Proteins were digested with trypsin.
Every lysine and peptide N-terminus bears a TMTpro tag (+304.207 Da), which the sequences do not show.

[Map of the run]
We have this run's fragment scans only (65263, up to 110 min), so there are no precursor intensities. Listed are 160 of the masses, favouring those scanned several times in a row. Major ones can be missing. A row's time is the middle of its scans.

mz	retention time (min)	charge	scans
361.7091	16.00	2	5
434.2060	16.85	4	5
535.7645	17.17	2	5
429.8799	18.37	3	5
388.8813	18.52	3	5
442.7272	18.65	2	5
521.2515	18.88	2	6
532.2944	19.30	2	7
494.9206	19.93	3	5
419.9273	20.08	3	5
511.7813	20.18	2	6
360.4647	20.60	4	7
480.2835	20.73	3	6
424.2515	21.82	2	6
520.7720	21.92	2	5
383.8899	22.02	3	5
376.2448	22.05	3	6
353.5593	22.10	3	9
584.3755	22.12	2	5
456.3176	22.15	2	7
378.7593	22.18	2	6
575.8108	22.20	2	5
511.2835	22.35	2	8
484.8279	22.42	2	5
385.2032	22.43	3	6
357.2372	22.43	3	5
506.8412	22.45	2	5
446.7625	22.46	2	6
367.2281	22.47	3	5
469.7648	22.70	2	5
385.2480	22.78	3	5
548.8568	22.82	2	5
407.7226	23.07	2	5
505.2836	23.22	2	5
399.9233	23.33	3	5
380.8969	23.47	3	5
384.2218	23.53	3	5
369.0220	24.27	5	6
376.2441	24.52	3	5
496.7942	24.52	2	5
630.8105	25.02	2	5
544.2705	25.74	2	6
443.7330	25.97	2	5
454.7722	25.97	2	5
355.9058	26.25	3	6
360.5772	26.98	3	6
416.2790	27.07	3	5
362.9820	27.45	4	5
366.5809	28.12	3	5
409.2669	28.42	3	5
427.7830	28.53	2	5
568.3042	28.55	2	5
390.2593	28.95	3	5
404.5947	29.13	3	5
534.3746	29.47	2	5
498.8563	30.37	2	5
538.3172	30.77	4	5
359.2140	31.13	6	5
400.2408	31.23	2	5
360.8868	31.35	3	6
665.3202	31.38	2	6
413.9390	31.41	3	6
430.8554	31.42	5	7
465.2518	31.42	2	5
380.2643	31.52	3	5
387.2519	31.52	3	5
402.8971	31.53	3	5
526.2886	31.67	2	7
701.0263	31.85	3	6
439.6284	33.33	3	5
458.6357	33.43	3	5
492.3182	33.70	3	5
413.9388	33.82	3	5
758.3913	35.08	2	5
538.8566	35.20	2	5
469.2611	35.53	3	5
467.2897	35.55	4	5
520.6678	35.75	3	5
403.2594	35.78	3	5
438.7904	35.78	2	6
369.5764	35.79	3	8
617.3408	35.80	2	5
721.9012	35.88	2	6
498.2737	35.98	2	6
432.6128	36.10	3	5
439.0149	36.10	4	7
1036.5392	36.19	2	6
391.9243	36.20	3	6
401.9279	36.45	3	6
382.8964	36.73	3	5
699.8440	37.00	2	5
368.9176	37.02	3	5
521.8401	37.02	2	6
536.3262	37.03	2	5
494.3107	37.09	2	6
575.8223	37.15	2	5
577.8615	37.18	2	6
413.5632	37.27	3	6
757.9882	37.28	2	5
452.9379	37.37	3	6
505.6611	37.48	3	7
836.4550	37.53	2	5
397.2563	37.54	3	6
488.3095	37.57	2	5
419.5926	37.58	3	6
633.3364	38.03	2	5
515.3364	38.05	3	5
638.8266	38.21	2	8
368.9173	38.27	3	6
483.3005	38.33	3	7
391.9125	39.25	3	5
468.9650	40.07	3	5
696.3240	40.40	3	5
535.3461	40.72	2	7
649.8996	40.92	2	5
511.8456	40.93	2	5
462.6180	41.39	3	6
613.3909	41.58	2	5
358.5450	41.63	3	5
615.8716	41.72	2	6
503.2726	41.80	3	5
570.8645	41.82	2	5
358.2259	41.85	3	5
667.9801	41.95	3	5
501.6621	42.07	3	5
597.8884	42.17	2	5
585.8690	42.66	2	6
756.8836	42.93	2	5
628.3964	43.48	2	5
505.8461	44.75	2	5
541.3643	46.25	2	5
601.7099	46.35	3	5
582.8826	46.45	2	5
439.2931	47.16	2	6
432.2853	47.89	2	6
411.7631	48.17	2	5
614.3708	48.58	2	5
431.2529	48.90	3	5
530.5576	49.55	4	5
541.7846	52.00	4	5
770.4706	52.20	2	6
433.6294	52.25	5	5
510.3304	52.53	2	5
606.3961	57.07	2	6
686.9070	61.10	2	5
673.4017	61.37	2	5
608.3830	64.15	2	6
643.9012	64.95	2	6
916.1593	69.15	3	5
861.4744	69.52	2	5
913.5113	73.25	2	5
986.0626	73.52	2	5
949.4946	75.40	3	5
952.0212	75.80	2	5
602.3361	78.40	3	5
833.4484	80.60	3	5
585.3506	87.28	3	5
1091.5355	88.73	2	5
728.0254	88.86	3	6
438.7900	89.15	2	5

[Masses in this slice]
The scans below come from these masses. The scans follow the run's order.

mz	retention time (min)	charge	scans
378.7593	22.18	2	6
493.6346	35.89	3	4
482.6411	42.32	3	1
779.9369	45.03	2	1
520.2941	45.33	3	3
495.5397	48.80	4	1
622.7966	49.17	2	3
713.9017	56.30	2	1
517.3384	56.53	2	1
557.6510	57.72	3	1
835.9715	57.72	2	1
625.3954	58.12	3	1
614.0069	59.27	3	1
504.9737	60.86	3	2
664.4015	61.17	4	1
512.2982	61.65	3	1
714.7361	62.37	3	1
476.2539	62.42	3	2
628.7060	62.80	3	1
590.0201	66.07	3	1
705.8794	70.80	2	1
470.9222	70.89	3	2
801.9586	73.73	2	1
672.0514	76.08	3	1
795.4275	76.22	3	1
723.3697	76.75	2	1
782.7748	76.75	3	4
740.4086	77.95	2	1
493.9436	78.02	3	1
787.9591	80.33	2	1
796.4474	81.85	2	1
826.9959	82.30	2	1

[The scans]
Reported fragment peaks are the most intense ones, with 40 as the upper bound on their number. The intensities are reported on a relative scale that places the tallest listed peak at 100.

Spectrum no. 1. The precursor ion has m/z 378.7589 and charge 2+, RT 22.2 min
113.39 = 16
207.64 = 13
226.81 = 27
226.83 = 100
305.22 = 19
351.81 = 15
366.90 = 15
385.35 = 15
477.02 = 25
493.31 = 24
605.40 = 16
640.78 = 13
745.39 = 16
Assignment: unidentified

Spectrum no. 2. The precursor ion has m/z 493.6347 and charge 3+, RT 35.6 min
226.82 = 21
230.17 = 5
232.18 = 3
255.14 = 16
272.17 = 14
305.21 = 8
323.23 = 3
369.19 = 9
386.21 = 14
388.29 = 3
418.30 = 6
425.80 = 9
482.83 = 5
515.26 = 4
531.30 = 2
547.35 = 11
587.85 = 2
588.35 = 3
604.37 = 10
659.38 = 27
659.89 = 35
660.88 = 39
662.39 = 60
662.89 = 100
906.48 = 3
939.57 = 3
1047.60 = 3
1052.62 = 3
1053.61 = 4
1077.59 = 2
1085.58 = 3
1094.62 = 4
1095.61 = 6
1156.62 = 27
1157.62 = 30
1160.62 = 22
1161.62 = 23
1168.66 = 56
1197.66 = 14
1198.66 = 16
Assignment: LKNENPR - 99%
Peak labels: 272.17 y2; 386.21 y3; 515.26 y4; 531.30 y6(2+); 418.30 b1; 425.80 b2(2+); 482.83 b3(2+); 547.35 b4(2+); 604.37 b5(2+); 255.14 y2-NH3; 369.19 y3-NH3; 305.21 whole tag

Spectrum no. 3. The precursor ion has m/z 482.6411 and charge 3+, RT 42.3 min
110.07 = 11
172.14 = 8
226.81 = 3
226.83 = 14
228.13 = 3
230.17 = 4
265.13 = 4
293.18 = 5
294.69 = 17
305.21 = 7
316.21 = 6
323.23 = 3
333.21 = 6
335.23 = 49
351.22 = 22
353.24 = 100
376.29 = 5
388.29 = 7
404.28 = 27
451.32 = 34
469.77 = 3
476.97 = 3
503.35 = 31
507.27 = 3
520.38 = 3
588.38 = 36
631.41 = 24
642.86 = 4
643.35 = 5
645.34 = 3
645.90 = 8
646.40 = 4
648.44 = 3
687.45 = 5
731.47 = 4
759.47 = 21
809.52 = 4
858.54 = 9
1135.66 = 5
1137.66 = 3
Assignment: VVQQVHK - 99%
Peak labels: 451.32 y1; 588.38 y2; 294.69 y2(2+); 687.45 y3; 404.28 b1; 503.35 b2; 631.41 b3; 759.47 b4; 858.54 b5; 376.29 a1; 731.47 a4; 476.97 parent-NH3(3+); 228.13 int. VQ; 110.07 Imm-H; 305.21 whole tag

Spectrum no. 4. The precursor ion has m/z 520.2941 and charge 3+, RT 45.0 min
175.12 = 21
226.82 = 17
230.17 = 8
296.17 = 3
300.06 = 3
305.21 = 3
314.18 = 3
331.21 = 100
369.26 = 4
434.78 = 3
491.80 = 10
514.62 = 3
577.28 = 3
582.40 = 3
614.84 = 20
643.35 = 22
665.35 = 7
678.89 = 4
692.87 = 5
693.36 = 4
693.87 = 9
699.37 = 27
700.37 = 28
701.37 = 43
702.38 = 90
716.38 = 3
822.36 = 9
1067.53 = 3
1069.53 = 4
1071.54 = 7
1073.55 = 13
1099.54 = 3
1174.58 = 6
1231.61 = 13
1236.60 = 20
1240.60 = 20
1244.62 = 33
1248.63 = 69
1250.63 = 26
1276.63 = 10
Assignment: KMNMDGVR - 99%
Peak labels: 175.12 y1; 331.21 y3; 577.28 y5; 822.36 y7; 369.26 b1(2+); 434.78 b2(2+); 491.80 b3(2+); 614.84 b5(2+); 643.35 b6(2+); 314.18 y3-NH3; 514.62 parent-NH3(3+); 305.21 whole tag

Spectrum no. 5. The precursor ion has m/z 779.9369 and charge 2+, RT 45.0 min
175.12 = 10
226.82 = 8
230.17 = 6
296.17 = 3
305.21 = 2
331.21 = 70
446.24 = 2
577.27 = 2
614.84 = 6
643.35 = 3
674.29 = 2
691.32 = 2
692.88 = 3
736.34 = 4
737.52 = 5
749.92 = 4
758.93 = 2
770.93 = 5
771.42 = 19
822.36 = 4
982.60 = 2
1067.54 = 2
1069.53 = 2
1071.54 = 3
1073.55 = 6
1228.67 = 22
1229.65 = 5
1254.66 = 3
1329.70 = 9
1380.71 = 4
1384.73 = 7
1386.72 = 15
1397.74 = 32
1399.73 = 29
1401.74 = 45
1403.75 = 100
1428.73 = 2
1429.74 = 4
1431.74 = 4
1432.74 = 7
The same neutral mass as scan 4, at another charge and at about the same time. The peaks in common include scan 4's b5(2+), b6(2+), y1, y3, y5 and y7.
Assignment: KMNMDGVR - 99%
Peak labels: 175.12 y1; 331.21 y3; 446.24 y4; 577.27 y5; 691.32 y6; 822.36 y7; 737.52 b1; 982.60 b3; 1228.67 b5; 614.84 b5(2+); 643.35 b6(2+); 692.88 b7(2+); 674.29 y6-NH3; 770.93 parent-H2O(2+); 771.42 parent-NH3(2+); 305.21 whole tag

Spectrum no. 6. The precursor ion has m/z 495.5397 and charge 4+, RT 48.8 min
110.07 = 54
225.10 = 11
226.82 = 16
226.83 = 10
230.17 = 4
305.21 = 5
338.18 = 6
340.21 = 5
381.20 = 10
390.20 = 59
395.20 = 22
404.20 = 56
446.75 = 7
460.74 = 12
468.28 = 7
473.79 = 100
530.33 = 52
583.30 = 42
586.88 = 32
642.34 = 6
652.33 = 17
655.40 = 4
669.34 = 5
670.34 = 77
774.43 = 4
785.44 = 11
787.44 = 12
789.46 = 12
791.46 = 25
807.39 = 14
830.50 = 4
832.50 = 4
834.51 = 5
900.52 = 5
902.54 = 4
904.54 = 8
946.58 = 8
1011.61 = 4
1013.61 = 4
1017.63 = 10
Assignment: YDSHLLPGGQKR - 99%
Peak labels: 946.58 y6; 473.79 y6(2+); 530.33 y7(2+); 586.88 y8(2+); 655.40 y9(2+); 468.28 b1; 583.30 b2; 670.34 b3; 807.39 b4; 404.20 b4(2+); 460.74 b5(2+); 832.50 y5-NH3; 652.33 b3-H2O; 395.20 b4-H2O(2+); 642.34 a3; 225.10 int. SH; 338.18 int. SHL; 110.07 Imm-H; 305.21 whole tag

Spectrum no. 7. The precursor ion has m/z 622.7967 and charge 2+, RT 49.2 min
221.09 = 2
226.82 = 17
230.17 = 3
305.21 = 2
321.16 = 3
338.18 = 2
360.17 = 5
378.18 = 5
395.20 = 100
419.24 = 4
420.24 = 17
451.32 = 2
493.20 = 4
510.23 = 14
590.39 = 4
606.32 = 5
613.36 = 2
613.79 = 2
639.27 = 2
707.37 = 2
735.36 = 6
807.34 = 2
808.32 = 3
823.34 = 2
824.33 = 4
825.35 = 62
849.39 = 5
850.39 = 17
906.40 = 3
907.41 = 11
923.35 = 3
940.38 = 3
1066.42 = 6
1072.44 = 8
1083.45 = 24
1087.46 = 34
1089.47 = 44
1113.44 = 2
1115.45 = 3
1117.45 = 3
Assignment: DWEDGYR - 99%
Peak labels: 338.18 y2; 395.20 y3; 510.23 y4; 639.27 y5; 825.35 y6; 420.24 b1; 606.32 b2; 735.36 b3; 850.39 b4; 907.41 b5; 321.16 y2-NH3; 378.18 y3-NH3; 493.20 y4-NH3; 807.34 y6-H2O; 808.32 y6-NH3; 707.37 a3; 613.79 parent-H2O(2+); 221.09 int. GY; 305.21 whole tag

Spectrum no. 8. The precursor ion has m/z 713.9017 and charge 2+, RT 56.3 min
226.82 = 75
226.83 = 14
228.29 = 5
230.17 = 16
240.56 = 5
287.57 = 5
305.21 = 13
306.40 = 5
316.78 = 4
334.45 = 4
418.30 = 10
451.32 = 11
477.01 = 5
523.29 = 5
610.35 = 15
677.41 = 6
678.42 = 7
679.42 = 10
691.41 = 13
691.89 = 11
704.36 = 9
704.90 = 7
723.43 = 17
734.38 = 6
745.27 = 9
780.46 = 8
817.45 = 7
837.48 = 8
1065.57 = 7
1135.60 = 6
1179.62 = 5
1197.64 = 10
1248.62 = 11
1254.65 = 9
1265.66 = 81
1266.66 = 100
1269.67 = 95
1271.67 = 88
Assignment: GFTLGGQSTVR - 90%
Peak labels: 704.36 y7; 817.45 y8; 1065.57 y10; 610.35 b3; 723.43 b4; 780.46 b5; 837.48 b6; 1135.60 b9-H2O; 704.90 parent-H2O(2+); 305.21 whole tag

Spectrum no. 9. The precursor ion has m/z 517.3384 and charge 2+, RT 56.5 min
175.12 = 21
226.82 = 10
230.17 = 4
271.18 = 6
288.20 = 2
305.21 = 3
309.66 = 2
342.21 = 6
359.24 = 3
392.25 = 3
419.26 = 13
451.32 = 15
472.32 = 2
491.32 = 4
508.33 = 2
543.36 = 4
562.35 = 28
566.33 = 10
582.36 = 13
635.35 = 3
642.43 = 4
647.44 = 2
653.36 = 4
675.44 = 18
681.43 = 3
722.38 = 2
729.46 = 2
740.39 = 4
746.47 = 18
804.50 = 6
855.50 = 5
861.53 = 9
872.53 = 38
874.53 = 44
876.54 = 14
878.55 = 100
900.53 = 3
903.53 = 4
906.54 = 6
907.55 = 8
Assignment: SVAIALR - 99%
Peak labels: 175.12 y1; 288.20 y2; 359.24 y3; 472.32 y4; 543.36 y5; 642.43 y6; 392.25 b1; 491.32 b2; 562.35 b3; 675.44 b4; 746.47 b5; 271.18 y2-NH3; 342.21 y3-NH3; 647.44 a4; 508.33 parent-H2O(2+); 305.21 whole tag

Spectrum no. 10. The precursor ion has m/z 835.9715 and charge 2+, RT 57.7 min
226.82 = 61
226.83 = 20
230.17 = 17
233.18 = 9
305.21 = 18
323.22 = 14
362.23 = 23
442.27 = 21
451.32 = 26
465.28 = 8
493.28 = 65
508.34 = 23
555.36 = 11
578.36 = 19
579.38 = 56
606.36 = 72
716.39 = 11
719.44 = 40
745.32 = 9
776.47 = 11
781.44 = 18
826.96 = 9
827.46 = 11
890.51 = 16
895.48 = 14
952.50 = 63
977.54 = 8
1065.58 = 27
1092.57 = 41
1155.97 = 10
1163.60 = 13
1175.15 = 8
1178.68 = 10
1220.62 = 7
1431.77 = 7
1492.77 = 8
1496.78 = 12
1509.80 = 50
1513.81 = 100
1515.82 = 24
Assignment: GMIIGNSDAGK - 99%
Peak labels: 451.32 y1; 508.34 y2; 579.38 y3; 781.44 y5; 895.48 y6; 952.50 y7; 1065.58 y8; 1178.68 y9; 362.23 b1; 493.28 b2; 606.36 b3; 719.44 b4; 776.47 b5; 890.51 b6; 977.54 b7; 1092.57 b8; 1163.60 b9; 1220.62 b10; 465.28 a2; 578.36 a3; 826.96 parent-H2O(2+); 827.46 parent-NH3(2+); 305.21 whole tag

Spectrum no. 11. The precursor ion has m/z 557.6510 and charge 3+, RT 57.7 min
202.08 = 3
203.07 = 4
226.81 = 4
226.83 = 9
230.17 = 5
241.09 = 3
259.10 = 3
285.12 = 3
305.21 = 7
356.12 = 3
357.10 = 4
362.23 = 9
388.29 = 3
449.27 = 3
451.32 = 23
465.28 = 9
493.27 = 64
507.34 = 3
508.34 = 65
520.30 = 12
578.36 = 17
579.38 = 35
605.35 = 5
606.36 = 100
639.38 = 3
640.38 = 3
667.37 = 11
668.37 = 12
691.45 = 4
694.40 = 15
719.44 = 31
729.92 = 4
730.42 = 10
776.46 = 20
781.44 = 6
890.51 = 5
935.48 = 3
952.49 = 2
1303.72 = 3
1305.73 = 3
Same neutral mass as scan 10, at another charge and at about the same time. The peaks in common include scan 10's b4, b5, b6, y1, y2, y3, y5 and y7.
Assignment: GMIIGNSDAGK - 99%
Peak labels: 451.32 y1; 508.34 y2; 579.38 y3; 694.40 y4; 781.44 y5; 952.49 y7; 362.23 b1; 493.27 b2; 606.36 b3; 719.44 b4; 776.46 b5; 890.51 b6; 935.48 y7-NH3; 465.28 a2; 578.36 a3; 691.45 a4; 202.08 int. NS; 203.07 int. SD; 241.09 int. GNS-H2O; 259.10 int. GNS; 305.21 whole tag

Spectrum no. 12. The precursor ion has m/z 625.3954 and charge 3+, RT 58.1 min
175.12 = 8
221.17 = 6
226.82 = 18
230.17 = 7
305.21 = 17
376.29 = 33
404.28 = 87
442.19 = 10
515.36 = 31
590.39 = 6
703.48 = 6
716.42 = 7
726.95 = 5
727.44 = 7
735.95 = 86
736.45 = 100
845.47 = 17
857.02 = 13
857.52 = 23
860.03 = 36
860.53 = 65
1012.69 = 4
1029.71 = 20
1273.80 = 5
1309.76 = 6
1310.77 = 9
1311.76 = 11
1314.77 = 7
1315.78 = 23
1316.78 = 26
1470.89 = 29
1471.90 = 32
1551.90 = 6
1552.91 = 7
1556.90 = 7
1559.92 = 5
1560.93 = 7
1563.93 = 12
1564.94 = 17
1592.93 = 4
Assignment: VPTNEPVIIKR - 90%
Peak labels: 175.12 y1; 1029.71 y6; 515.36 y6(2+); 1470.89 y10; 735.95 y10(2+); 404.28 b1; 716.42 b4; 845.47 b5; 590.39 y2-NH3; 703.48 y3-NH3; 1012.69 y6-NH3; 726.95 y10-H2O(2+); 727.44 y10-NH3(2+); 376.29 a1; 442.19 int. PTNE; 305.21 whole tag; 736.45 y10(2+) 13C; 1471.90 y10 13C

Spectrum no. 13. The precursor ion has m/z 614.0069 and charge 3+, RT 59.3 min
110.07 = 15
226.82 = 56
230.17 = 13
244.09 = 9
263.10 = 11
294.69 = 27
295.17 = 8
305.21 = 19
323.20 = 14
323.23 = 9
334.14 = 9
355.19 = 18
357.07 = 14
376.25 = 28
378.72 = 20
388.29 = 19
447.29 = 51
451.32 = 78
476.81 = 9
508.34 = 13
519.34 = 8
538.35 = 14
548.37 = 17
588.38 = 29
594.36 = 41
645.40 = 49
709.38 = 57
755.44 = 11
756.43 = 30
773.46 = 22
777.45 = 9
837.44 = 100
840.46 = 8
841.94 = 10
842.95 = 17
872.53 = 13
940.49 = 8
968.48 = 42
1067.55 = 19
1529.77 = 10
Assignment: AAFN(deam)QMVQGHK - 99%
Peak labels: 451.32 y1; 588.38 y2; 294.69 y2(2+); 645.40 y3; 323.20 y3(2+); 773.46 y4; 872.53 y5; 376.25 b1; 447.29 b2; 594.36 b3; 709.38 b4; 837.44 b5; 968.48 b6; 1067.55 b7; 755.44 y4-H2O; 756.43 y4-NH3; 378.72 y4-NH3(2+); 940.49 a6; 244.09 int. N(deam)Q; 263.10 int. FN(deam); 334.14 int. AFN(deam); 110.07 Imm-H; 305.21 whole tag

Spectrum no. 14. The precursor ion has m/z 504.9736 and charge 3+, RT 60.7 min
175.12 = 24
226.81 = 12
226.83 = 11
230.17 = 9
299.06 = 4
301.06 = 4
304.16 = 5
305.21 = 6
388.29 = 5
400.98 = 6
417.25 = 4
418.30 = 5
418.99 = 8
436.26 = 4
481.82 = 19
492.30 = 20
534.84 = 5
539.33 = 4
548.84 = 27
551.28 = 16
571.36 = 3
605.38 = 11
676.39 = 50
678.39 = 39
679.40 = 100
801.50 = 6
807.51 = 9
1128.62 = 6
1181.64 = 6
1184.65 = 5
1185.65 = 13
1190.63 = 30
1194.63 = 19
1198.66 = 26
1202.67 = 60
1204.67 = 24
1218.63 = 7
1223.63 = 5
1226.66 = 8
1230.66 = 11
Assignment: MDKLLER - 99%
Peak labels: 175.12 y1; 304.16 y2; 417.25 y3; 481.82 y5(2+); 539.33 y6(2+); 436.26 b1; 551.28 b2; 492.30 b3(2+); 548.84 b4(2+); 605.38 b5(2+); 305.21 whole tag

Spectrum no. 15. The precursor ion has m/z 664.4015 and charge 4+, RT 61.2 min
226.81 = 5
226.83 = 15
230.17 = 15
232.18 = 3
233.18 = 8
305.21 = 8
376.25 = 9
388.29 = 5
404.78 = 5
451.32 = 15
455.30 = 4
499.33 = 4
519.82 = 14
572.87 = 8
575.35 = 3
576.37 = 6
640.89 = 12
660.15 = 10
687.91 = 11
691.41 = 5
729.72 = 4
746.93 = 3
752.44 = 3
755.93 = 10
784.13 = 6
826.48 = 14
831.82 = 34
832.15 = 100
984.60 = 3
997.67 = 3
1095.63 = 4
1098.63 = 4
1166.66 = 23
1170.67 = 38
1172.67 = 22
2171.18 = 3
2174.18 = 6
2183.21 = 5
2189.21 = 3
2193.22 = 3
Assignment: AKTELETEFNKK - 99%
Peak labels: 451.32 y1; 997.67 y3; 499.33 y3(2+); 572.87 y4(2+); 687.91 y6(2+); 752.44 y7(2+); 376.25 b1; 404.78 b2(2+); 455.30 b3(2+); 519.82 b4(2+); 576.37 b5(2+); 640.89 b6(2+); 691.41 b7(2+); 755.93 b8(2+); 746.93 b8-H2O(2+); 660.15 parent-NH3(4+); 305.21 whole tag

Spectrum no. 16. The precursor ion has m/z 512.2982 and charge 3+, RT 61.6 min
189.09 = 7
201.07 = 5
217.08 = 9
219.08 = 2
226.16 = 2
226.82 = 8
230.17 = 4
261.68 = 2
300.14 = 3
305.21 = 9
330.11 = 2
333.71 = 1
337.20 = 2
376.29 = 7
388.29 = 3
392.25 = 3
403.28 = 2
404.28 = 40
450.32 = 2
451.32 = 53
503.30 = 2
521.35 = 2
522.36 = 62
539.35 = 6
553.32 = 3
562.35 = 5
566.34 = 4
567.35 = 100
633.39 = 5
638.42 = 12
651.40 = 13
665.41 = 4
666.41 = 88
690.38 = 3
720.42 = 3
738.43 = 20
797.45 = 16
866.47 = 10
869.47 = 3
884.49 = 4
Assignment: VYVMSEAK - 99%
Peak labels: 451.32 y1; 226.16 y1(2+); 522.36 y2; 261.68 y2(2+); 651.40 y3; 738.43 y4; 869.47 y5; 404.28 b1; 567.35 b2; 666.41 b3; 797.45 b4; 884.49 b5; 633.39 y3-H2O; 720.42 y4-H2O; 866.47 b5-H2O; 376.29 a1; 539.35 a2; 638.42 a3; 189.09 int. SE-CO; 201.07 int. MS-H2O; 217.08 int. SE; 219.08 int. MS; 305.21 whole tag

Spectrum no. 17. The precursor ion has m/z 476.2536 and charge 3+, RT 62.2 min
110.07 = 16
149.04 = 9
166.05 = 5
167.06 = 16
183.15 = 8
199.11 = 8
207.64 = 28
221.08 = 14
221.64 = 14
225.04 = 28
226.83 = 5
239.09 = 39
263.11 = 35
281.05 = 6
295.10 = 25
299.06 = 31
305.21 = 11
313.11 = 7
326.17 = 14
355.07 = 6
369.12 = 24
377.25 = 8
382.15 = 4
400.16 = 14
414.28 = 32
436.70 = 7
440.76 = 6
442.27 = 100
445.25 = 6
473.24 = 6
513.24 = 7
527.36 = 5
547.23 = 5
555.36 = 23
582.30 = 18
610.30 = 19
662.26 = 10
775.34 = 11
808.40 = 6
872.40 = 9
Assignment: HLPLDFHPM(ox) - 98%
Peak labels: 166.05 y1; 263.11 y2; 400.16 y3; 547.23 y4; 662.26 y5; 775.34 y6; 872.40 y7; 436.70 y7(2+); 442.27 b1; 221.64 b1(2+); 555.36 b2; 440.76 b5(2+); 199.11 y2-CH4SO; 382.15 y3-H2O; 808.40 y7-CH4SO; 414.28 a1; 527.36 a2; 326.17 int. PLD; 473.24 int. PLDF; 513.24 int. LDFH; 610.30 int. PLDFH; 110.07 Imm-H; 305.21 whole tag

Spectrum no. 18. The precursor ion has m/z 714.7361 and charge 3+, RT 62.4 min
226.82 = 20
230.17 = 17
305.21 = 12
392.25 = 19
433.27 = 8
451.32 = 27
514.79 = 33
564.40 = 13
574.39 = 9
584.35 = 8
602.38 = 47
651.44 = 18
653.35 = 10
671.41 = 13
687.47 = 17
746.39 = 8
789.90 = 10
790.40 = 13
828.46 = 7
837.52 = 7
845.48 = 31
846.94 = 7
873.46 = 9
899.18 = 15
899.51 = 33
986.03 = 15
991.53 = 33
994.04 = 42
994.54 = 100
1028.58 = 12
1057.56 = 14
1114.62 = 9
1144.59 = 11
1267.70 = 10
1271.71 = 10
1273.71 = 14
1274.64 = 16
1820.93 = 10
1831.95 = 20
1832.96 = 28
Assignment: QVRPGADYNWSLK - 99%
Peak labels: 451.32 y1; 564.40 y2; 651.44 y3; 837.52 y4; 1114.62 y6; 433.27 b1; 1028.58 b7; 514.79 b7(2+); 653.35 b9(2+); 746.39 b10(2+); 789.90 b11(2+); 671.41 b3-NH3; 305.21 whole tag; 790.40 b11(2+) 13C

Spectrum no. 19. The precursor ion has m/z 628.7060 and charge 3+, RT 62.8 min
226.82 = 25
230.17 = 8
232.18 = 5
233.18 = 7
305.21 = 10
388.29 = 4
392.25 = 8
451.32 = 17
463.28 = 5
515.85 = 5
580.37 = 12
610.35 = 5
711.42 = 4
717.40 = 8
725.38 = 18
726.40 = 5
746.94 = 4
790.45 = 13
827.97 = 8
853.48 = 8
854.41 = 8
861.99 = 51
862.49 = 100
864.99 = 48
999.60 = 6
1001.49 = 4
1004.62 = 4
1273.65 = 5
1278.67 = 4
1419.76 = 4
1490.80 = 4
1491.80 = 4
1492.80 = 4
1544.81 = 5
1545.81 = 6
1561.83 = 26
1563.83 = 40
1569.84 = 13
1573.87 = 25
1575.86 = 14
Assignment: SAFDEFKK - 99%
Peak labels: 451.32 y1; 515.85 y3(2+); 580.37 y4(2+); 711.42 y6(2+); 746.94 y7(2+); 392.25 b1; 463.28 b2; 610.35 b3; 725.38 b4; 854.41 b5; 1001.49 b6; 717.40 b7(2+); 305.21 whole tag

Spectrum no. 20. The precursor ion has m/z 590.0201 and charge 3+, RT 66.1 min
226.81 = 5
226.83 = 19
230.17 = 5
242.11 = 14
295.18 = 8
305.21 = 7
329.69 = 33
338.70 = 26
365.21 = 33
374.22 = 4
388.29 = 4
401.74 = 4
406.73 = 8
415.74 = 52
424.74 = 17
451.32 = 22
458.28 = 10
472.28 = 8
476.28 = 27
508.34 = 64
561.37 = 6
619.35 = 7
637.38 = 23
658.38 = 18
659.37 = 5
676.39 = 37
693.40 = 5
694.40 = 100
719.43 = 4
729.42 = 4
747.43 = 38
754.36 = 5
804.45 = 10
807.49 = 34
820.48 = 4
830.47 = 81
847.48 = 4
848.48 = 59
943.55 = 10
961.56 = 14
Assignment: GNLSATIIGEGK - 99%
Peak labels: 451.32 y1; 508.34 y2; 637.38 y3; 694.40 y4; 807.49 y5; 476.28 b2; 676.39 b4; 747.43 b5; 848.48 b6; 961.56 b7; 338.70 y4-H2O(2+); 658.38 b4-H2O; 729.42 b5-H2O; 830.47 b6-H2O; 943.55 b7-H2O; 561.37 a3; 719.43 a5; 820.48 a6; 305.21 whole tag

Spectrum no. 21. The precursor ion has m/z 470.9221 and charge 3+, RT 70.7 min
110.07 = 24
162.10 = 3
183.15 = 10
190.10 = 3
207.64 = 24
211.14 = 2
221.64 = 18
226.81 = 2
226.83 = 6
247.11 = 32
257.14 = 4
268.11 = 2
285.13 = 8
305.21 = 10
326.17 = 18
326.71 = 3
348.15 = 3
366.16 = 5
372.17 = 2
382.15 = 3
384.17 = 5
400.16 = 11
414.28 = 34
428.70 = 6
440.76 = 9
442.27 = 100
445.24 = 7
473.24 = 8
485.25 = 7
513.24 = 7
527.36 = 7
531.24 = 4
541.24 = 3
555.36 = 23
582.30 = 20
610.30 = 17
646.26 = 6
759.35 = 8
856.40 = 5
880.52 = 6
Against scan 17, the neutral mass is about 15.99 Da lighter. The peaks in common include that scan's b1, b1(2+), b2 and b5(2+). Moved by the same mass: that scan's y2 to 247.11, y3 to 384.17, y4 to 531.24, y5 to 646.26, y6 to 759.35.
Assignment: HLPLDFHPM - 99%
Peak labels: 247.11 y2; 384.17 y3; 531.24 y4; 646.26 y5; 759.35 y6; 856.40 y7; 428.70 y7(2+); 485.25 y8(2+); 442.27 b1; 221.64 b1(2+); 555.36 b2; 326.71 b3(2+); 880.52 b5; 440.76 b5(2+); 366.16 y3-H2O; 414.28 a1; 527.36 a2; 183.15 int. LP-CO; 211.14 int. LP; 257.14 int. FH-CO; 285.13 int. FH; 326.17 int. PLD; 400.16 int. DFH; 473.24 int. PLDF; 513.24 int. LDFH; 610.30 int. PLDFH; 110.07 Imm-H; 305.21 whole tag

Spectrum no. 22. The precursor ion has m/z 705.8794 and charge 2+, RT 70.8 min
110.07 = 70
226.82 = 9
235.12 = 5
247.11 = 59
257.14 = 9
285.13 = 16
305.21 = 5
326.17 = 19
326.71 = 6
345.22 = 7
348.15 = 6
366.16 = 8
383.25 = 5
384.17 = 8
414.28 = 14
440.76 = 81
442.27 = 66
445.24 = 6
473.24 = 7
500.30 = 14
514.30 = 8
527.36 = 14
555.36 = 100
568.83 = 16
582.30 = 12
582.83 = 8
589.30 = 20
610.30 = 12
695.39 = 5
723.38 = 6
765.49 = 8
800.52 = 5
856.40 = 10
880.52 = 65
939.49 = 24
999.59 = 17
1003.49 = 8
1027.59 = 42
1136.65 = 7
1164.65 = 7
Same neutral mass as scan 21, in a different charge state and at about the same time. The peaks in common include scan 21's b1, b2, b5, b5(2+), y2, y3 and y7.
Assignment: HLPLDFHPM - 98%
Peak labels: 247.11 y2; 384.17 y3; 856.40 y7; 442.27 b1; 555.36 b2; 765.49 b4; 383.25 b4(2+); 880.52 b5; 440.76 b5(2+); 1027.59 b6; 514.30 b6(2+); 1164.65 b7; 582.83 b7(2+); 366.16 y3-H2O; 414.28 a1; 527.36 a2; 999.59 a6; 1136.65 a7; 235.12 int. HP; 257.14 int. FH-CO; 285.13 int. FH; 326.17 int. PLD; 473.24 int. PLDF; 610.30 int. PLDFH; 110.07 Imm-H; 305.21 whole tag

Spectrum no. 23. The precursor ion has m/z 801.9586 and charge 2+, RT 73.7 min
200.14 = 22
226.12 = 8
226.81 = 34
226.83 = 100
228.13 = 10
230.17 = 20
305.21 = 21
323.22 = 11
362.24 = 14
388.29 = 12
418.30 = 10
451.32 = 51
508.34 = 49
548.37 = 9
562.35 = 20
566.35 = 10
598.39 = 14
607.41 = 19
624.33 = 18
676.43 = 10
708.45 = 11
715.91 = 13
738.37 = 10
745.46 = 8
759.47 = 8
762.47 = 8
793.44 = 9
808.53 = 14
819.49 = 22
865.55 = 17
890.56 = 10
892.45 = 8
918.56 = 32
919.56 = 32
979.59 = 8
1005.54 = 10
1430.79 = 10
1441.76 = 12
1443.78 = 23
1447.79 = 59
Assignment: GFDNGPLFK - 99%
Peak labels: 451.32 y1; 598.39 y2; 808.53 y4; 865.55 y5; 979.59 y6; 362.24 b1; 624.33 b3; 738.37 b4; 892.45 b6; 1005.54 b7; 305.21 whole tag

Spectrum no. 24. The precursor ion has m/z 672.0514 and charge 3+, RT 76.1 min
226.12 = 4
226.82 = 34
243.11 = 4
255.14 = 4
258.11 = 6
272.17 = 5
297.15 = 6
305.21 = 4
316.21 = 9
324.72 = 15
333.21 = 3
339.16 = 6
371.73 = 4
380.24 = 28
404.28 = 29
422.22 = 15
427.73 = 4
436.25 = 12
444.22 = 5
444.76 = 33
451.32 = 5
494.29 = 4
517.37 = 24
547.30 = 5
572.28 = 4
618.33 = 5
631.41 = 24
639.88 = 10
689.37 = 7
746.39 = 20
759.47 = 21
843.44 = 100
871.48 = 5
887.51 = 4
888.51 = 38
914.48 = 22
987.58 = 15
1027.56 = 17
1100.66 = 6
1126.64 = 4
Assignment: VLNQEVLAPGAAFQPR - 99%
Peak labels: 272.17 y2; 547.30 y4; 618.33 y5; 689.37 y6; 746.39 y7; 843.44 y8; 422.22 y8(2+); 914.48 y9; 1027.56 y10; 1126.64 y11; 404.28 b1; 517.37 b2; 631.41 b3; 759.47 b4; 888.51 b5; 987.58 b6; 1100.66 b7; 255.14 y2-NH3; 871.48 b5-NH3; 226.12 int. QP; 243.11 int. NQ; 258.11 int. QE; 297.15 int. APGA; 444.22 int. AFQP; 572.28 int. PGAAFQ; 305.21 whole tag

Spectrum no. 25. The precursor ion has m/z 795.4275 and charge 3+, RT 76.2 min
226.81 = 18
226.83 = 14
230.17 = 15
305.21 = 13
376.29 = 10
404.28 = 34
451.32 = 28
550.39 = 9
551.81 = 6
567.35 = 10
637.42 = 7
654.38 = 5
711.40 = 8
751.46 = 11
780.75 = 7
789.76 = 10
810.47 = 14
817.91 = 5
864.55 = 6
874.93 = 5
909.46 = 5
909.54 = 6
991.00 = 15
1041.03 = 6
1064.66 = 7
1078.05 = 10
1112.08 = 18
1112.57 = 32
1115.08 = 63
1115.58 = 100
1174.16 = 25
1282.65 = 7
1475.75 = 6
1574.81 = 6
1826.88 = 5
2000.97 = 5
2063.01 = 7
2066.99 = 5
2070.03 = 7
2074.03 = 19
Assignment: VYSGVVNSGDTVLNSVK and a potassium ion in place of a proton (+37.956 Da), position not fixed by the fragments - 90%
Peak labels: 451.32 y1; 550.39 y2; 637.42 y3; 751.46 y4; 864.55 y5; 1064.66 y7; 1475.75 y11; 1574.81 y12; 991.00 y16(2+); 404.28 b1; 567.35 b2; 654.38 b3; 711.40 b4; 810.47 b5; 909.54 b6; 376.29 a1; 789.76 parent-NH3(3+); 305.21 whole tag

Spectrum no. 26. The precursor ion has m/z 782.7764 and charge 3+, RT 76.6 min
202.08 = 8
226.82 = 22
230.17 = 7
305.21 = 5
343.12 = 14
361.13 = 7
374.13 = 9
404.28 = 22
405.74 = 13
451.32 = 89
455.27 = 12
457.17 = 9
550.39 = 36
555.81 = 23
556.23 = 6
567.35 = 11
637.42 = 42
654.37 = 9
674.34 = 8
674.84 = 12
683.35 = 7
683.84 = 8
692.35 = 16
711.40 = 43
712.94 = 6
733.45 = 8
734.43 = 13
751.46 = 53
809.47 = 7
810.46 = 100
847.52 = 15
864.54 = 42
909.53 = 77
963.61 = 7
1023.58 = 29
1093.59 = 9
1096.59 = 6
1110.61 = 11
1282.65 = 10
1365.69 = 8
Relative to scan 25, this peptide measures about 37.95 Da lighter. Shared peaks include scan 25's b4, b5, b6, y1, y2, y3, y4 and y5.
Assignment: VYSGVVNSGDTVLNSVK - 99%
Peak labels: 451.32 y1; 550.39 y2; 637.42 y3; 751.46 y4; 864.54 y5; 963.61 y6; 404.28 b1; 567.35 b2; 654.37 b3; 711.40 b4; 810.46 b5; 909.53 b6; 1023.58 b7; 1110.61 b8; 1282.65 b10; 733.45 y4-H2O; 734.43 y4-NH3; 847.52 y5-NH3; 1093.59 b8-NH3; 1365.69 b11-H2O; 202.08 int. NS; 361.13 int. SGDT; 374.13 int. NSGD; 305.21 whole tag

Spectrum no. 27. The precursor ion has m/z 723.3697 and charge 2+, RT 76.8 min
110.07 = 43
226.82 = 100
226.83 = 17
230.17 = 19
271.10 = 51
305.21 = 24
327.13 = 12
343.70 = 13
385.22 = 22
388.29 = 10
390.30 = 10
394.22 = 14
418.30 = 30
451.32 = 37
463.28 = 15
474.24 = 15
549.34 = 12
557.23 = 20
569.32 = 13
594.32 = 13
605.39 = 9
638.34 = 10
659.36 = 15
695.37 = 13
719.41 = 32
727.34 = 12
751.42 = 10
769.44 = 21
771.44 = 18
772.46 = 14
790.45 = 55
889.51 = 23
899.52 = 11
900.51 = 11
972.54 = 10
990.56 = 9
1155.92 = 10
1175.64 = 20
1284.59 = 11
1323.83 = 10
Assignment: LWDAVTGQHD - 99%
Peak labels: 271.10 y2; 557.23 y5; 727.34 y7; 418.30 b1; 719.41 b3; 790.45 b4; 889.51 b5; 990.56 b6; 1175.64 b8; 972.54 b6-H2O; 390.30 a1; 110.07 Imm-H; 305.21 whole tag

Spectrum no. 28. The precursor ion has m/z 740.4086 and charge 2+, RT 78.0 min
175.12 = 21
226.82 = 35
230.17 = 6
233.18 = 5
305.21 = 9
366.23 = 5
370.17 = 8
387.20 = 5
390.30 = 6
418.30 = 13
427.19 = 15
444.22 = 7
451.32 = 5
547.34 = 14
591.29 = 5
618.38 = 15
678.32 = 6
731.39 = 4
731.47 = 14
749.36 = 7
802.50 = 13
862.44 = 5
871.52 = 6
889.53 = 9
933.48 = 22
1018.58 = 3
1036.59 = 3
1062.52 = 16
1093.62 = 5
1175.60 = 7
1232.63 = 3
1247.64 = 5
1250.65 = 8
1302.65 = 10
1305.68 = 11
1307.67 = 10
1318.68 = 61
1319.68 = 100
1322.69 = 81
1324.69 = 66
Assignment: LEALASFGPDR - 99%
Peak labels: 175.12 y1; 387.20 y3; 444.22 y4; 591.29 y5; 678.32 y6; 749.36 y7; 862.44 y8; 933.48 y9; 1062.52 y10; 418.30 b1; 547.34 b2; 618.38 b3; 802.50 b5; 889.53 b6; 1036.59 b7; 1093.62 b8; 370.17 y3-NH3; 427.19 y4-NH3; 871.52 b6-H2O; 390.30 a1; 305.21 whole tag

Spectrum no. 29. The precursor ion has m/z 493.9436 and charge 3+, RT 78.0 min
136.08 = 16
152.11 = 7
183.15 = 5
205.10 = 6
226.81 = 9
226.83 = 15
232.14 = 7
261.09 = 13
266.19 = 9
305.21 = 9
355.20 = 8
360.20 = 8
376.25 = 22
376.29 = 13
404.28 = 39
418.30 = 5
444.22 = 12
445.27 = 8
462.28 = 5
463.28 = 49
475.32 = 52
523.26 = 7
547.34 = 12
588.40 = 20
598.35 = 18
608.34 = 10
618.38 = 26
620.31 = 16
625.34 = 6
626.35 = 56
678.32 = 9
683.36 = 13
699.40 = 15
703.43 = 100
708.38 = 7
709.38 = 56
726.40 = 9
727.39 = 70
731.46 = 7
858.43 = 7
Same neutral mass as scan 28, in a different charge state and at about the same time. Recurring here: that scan's b1, b2, b3, y4 and y6.
Assignment: LEALASFGPDR - 90%
Peak labels: 444.22 y4; 678.32 y6; 418.30 b1; 547.34 b2; 618.38 b3; 731.46 b4; 305.21 whole tag

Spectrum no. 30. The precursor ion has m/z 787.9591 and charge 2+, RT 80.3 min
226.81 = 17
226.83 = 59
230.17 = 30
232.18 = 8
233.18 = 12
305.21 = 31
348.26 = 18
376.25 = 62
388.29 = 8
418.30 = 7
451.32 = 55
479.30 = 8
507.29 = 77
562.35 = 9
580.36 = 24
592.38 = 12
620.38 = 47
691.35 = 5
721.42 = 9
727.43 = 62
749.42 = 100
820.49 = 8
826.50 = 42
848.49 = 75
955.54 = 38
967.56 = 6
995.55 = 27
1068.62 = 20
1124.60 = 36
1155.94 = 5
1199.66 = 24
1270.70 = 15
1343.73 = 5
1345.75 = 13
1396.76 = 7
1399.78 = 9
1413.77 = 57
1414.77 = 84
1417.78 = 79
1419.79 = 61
Assignment: AMIEVFEK - 99%
Peak labels: 451.32 y1; 580.36 y2; 727.43 y3; 826.50 y4; 955.54 y5; 1068.62 y6; 1199.66 y7; 376.25 b1; 507.29 b2; 620.38 b3; 749.42 b4; 848.49 b5; 995.55 b6; 1124.60 b7; 562.35 y2-H2O; 348.26 a1; 479.30 a2; 592.38 a3; 721.42 a4; 820.49 a5; 967.56 a6; 305.21 whole tag

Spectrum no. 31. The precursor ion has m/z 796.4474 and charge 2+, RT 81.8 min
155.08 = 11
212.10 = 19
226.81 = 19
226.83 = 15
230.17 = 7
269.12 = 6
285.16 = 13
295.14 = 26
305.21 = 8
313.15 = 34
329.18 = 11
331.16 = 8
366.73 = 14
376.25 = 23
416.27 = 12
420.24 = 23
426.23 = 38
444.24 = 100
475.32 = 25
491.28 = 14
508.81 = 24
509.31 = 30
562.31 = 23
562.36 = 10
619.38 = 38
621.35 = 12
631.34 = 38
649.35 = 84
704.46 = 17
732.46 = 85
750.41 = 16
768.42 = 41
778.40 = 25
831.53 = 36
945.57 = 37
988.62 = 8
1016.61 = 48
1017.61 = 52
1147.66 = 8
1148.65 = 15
Assignment: AVSGLVNAMPGGTI at M+1 - 99%
Peak labels: 444.24 y5; 376.25 b1; 475.32 b2; 562.36 b3; 619.38 b4; 732.46 b5; 831.53 b6; 945.57 b7; 1016.61 b8; 1147.66 b9; 329.18 y4-H2O; 426.23 y5-H2O; 704.46 a5; 988.62 a8; 155.08 int. PG; 212.10 int. PGG; 285.16 int. VNA; 313.15 int. PGGT; 305.21 whole tag; 1017.61 b8 13C

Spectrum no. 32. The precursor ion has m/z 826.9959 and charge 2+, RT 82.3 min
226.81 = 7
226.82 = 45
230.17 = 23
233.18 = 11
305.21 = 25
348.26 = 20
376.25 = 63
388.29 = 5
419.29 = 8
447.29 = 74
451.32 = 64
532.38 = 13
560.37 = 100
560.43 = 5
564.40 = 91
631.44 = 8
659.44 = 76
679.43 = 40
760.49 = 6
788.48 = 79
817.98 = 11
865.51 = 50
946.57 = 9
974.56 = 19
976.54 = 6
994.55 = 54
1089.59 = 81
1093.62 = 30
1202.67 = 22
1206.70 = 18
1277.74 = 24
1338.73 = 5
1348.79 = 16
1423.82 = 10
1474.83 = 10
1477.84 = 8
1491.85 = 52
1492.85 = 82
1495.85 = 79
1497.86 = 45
Assignment: AALVEWDLK - 99%
Peak labels: 451.32 y1; 564.40 y2; 679.43 y3; 865.51 y4; 994.55 y5; 1093.62 y6; 1206.70 y7; 1277.74 y8; 376.25 b1; 447.29 b2; 560.37 b3; 659.44 b4; 788.48 b5; 974.56 b6; 1089.59 b7; 1202.67 b8; 976.54 y5-H2O; 348.26 a1; 419.29 a2; 532.38 a3; 631.44 a4; 760.49 a5; 946.57 a6; 817.98 parent-H2O(2+); 305.21 whole tag

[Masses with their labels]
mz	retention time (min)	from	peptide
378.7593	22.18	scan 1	unlabelled
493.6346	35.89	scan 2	LKNENPR
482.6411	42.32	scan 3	VVQQVHK
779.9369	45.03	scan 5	KMNMDGVR
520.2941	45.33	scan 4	KMNMDGVR
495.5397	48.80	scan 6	YDSHLLPGGQKR
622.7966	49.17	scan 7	DWEDGYR
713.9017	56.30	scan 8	GFTLGGQSTVR
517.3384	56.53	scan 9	SVAIALR
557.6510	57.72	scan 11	GMIIGNSDAGK
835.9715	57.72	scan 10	GMIIGNSDAGK
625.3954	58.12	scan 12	VPTNEPVIIKR
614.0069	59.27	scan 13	AAFN(deam)QMVQGHK
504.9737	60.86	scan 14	MDKLLER
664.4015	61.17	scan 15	AKTELETEFNKK
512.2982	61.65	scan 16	VYVMSEAK
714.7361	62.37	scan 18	QVRPGADYNWSLK
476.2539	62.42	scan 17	HLPLDFHPM(ox)
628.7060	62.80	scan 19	SAFDEFKK
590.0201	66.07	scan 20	GNLSATIIGEGK
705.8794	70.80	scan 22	HLPLDFHPM
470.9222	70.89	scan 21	HLPLDFHPM
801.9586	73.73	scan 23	GFDNGPLFK
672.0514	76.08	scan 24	VLNQEVLAPGAAFQPR
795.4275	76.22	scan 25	VYSGVVNSGDTVLNSVK, carrying a potassium ion in place of a proton (+37.956 Da) at an undetermined site
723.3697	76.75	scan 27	LWDAVTGQHD
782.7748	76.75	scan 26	VYSGVVNSGDTVLNSVK
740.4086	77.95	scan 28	LEALASFGPDR
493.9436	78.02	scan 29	LEALASFGPDR
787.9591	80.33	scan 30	AMIEVFEK
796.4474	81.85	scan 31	AVSGLVNAMPGGTI at M+1
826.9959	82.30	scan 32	AALVEWDLK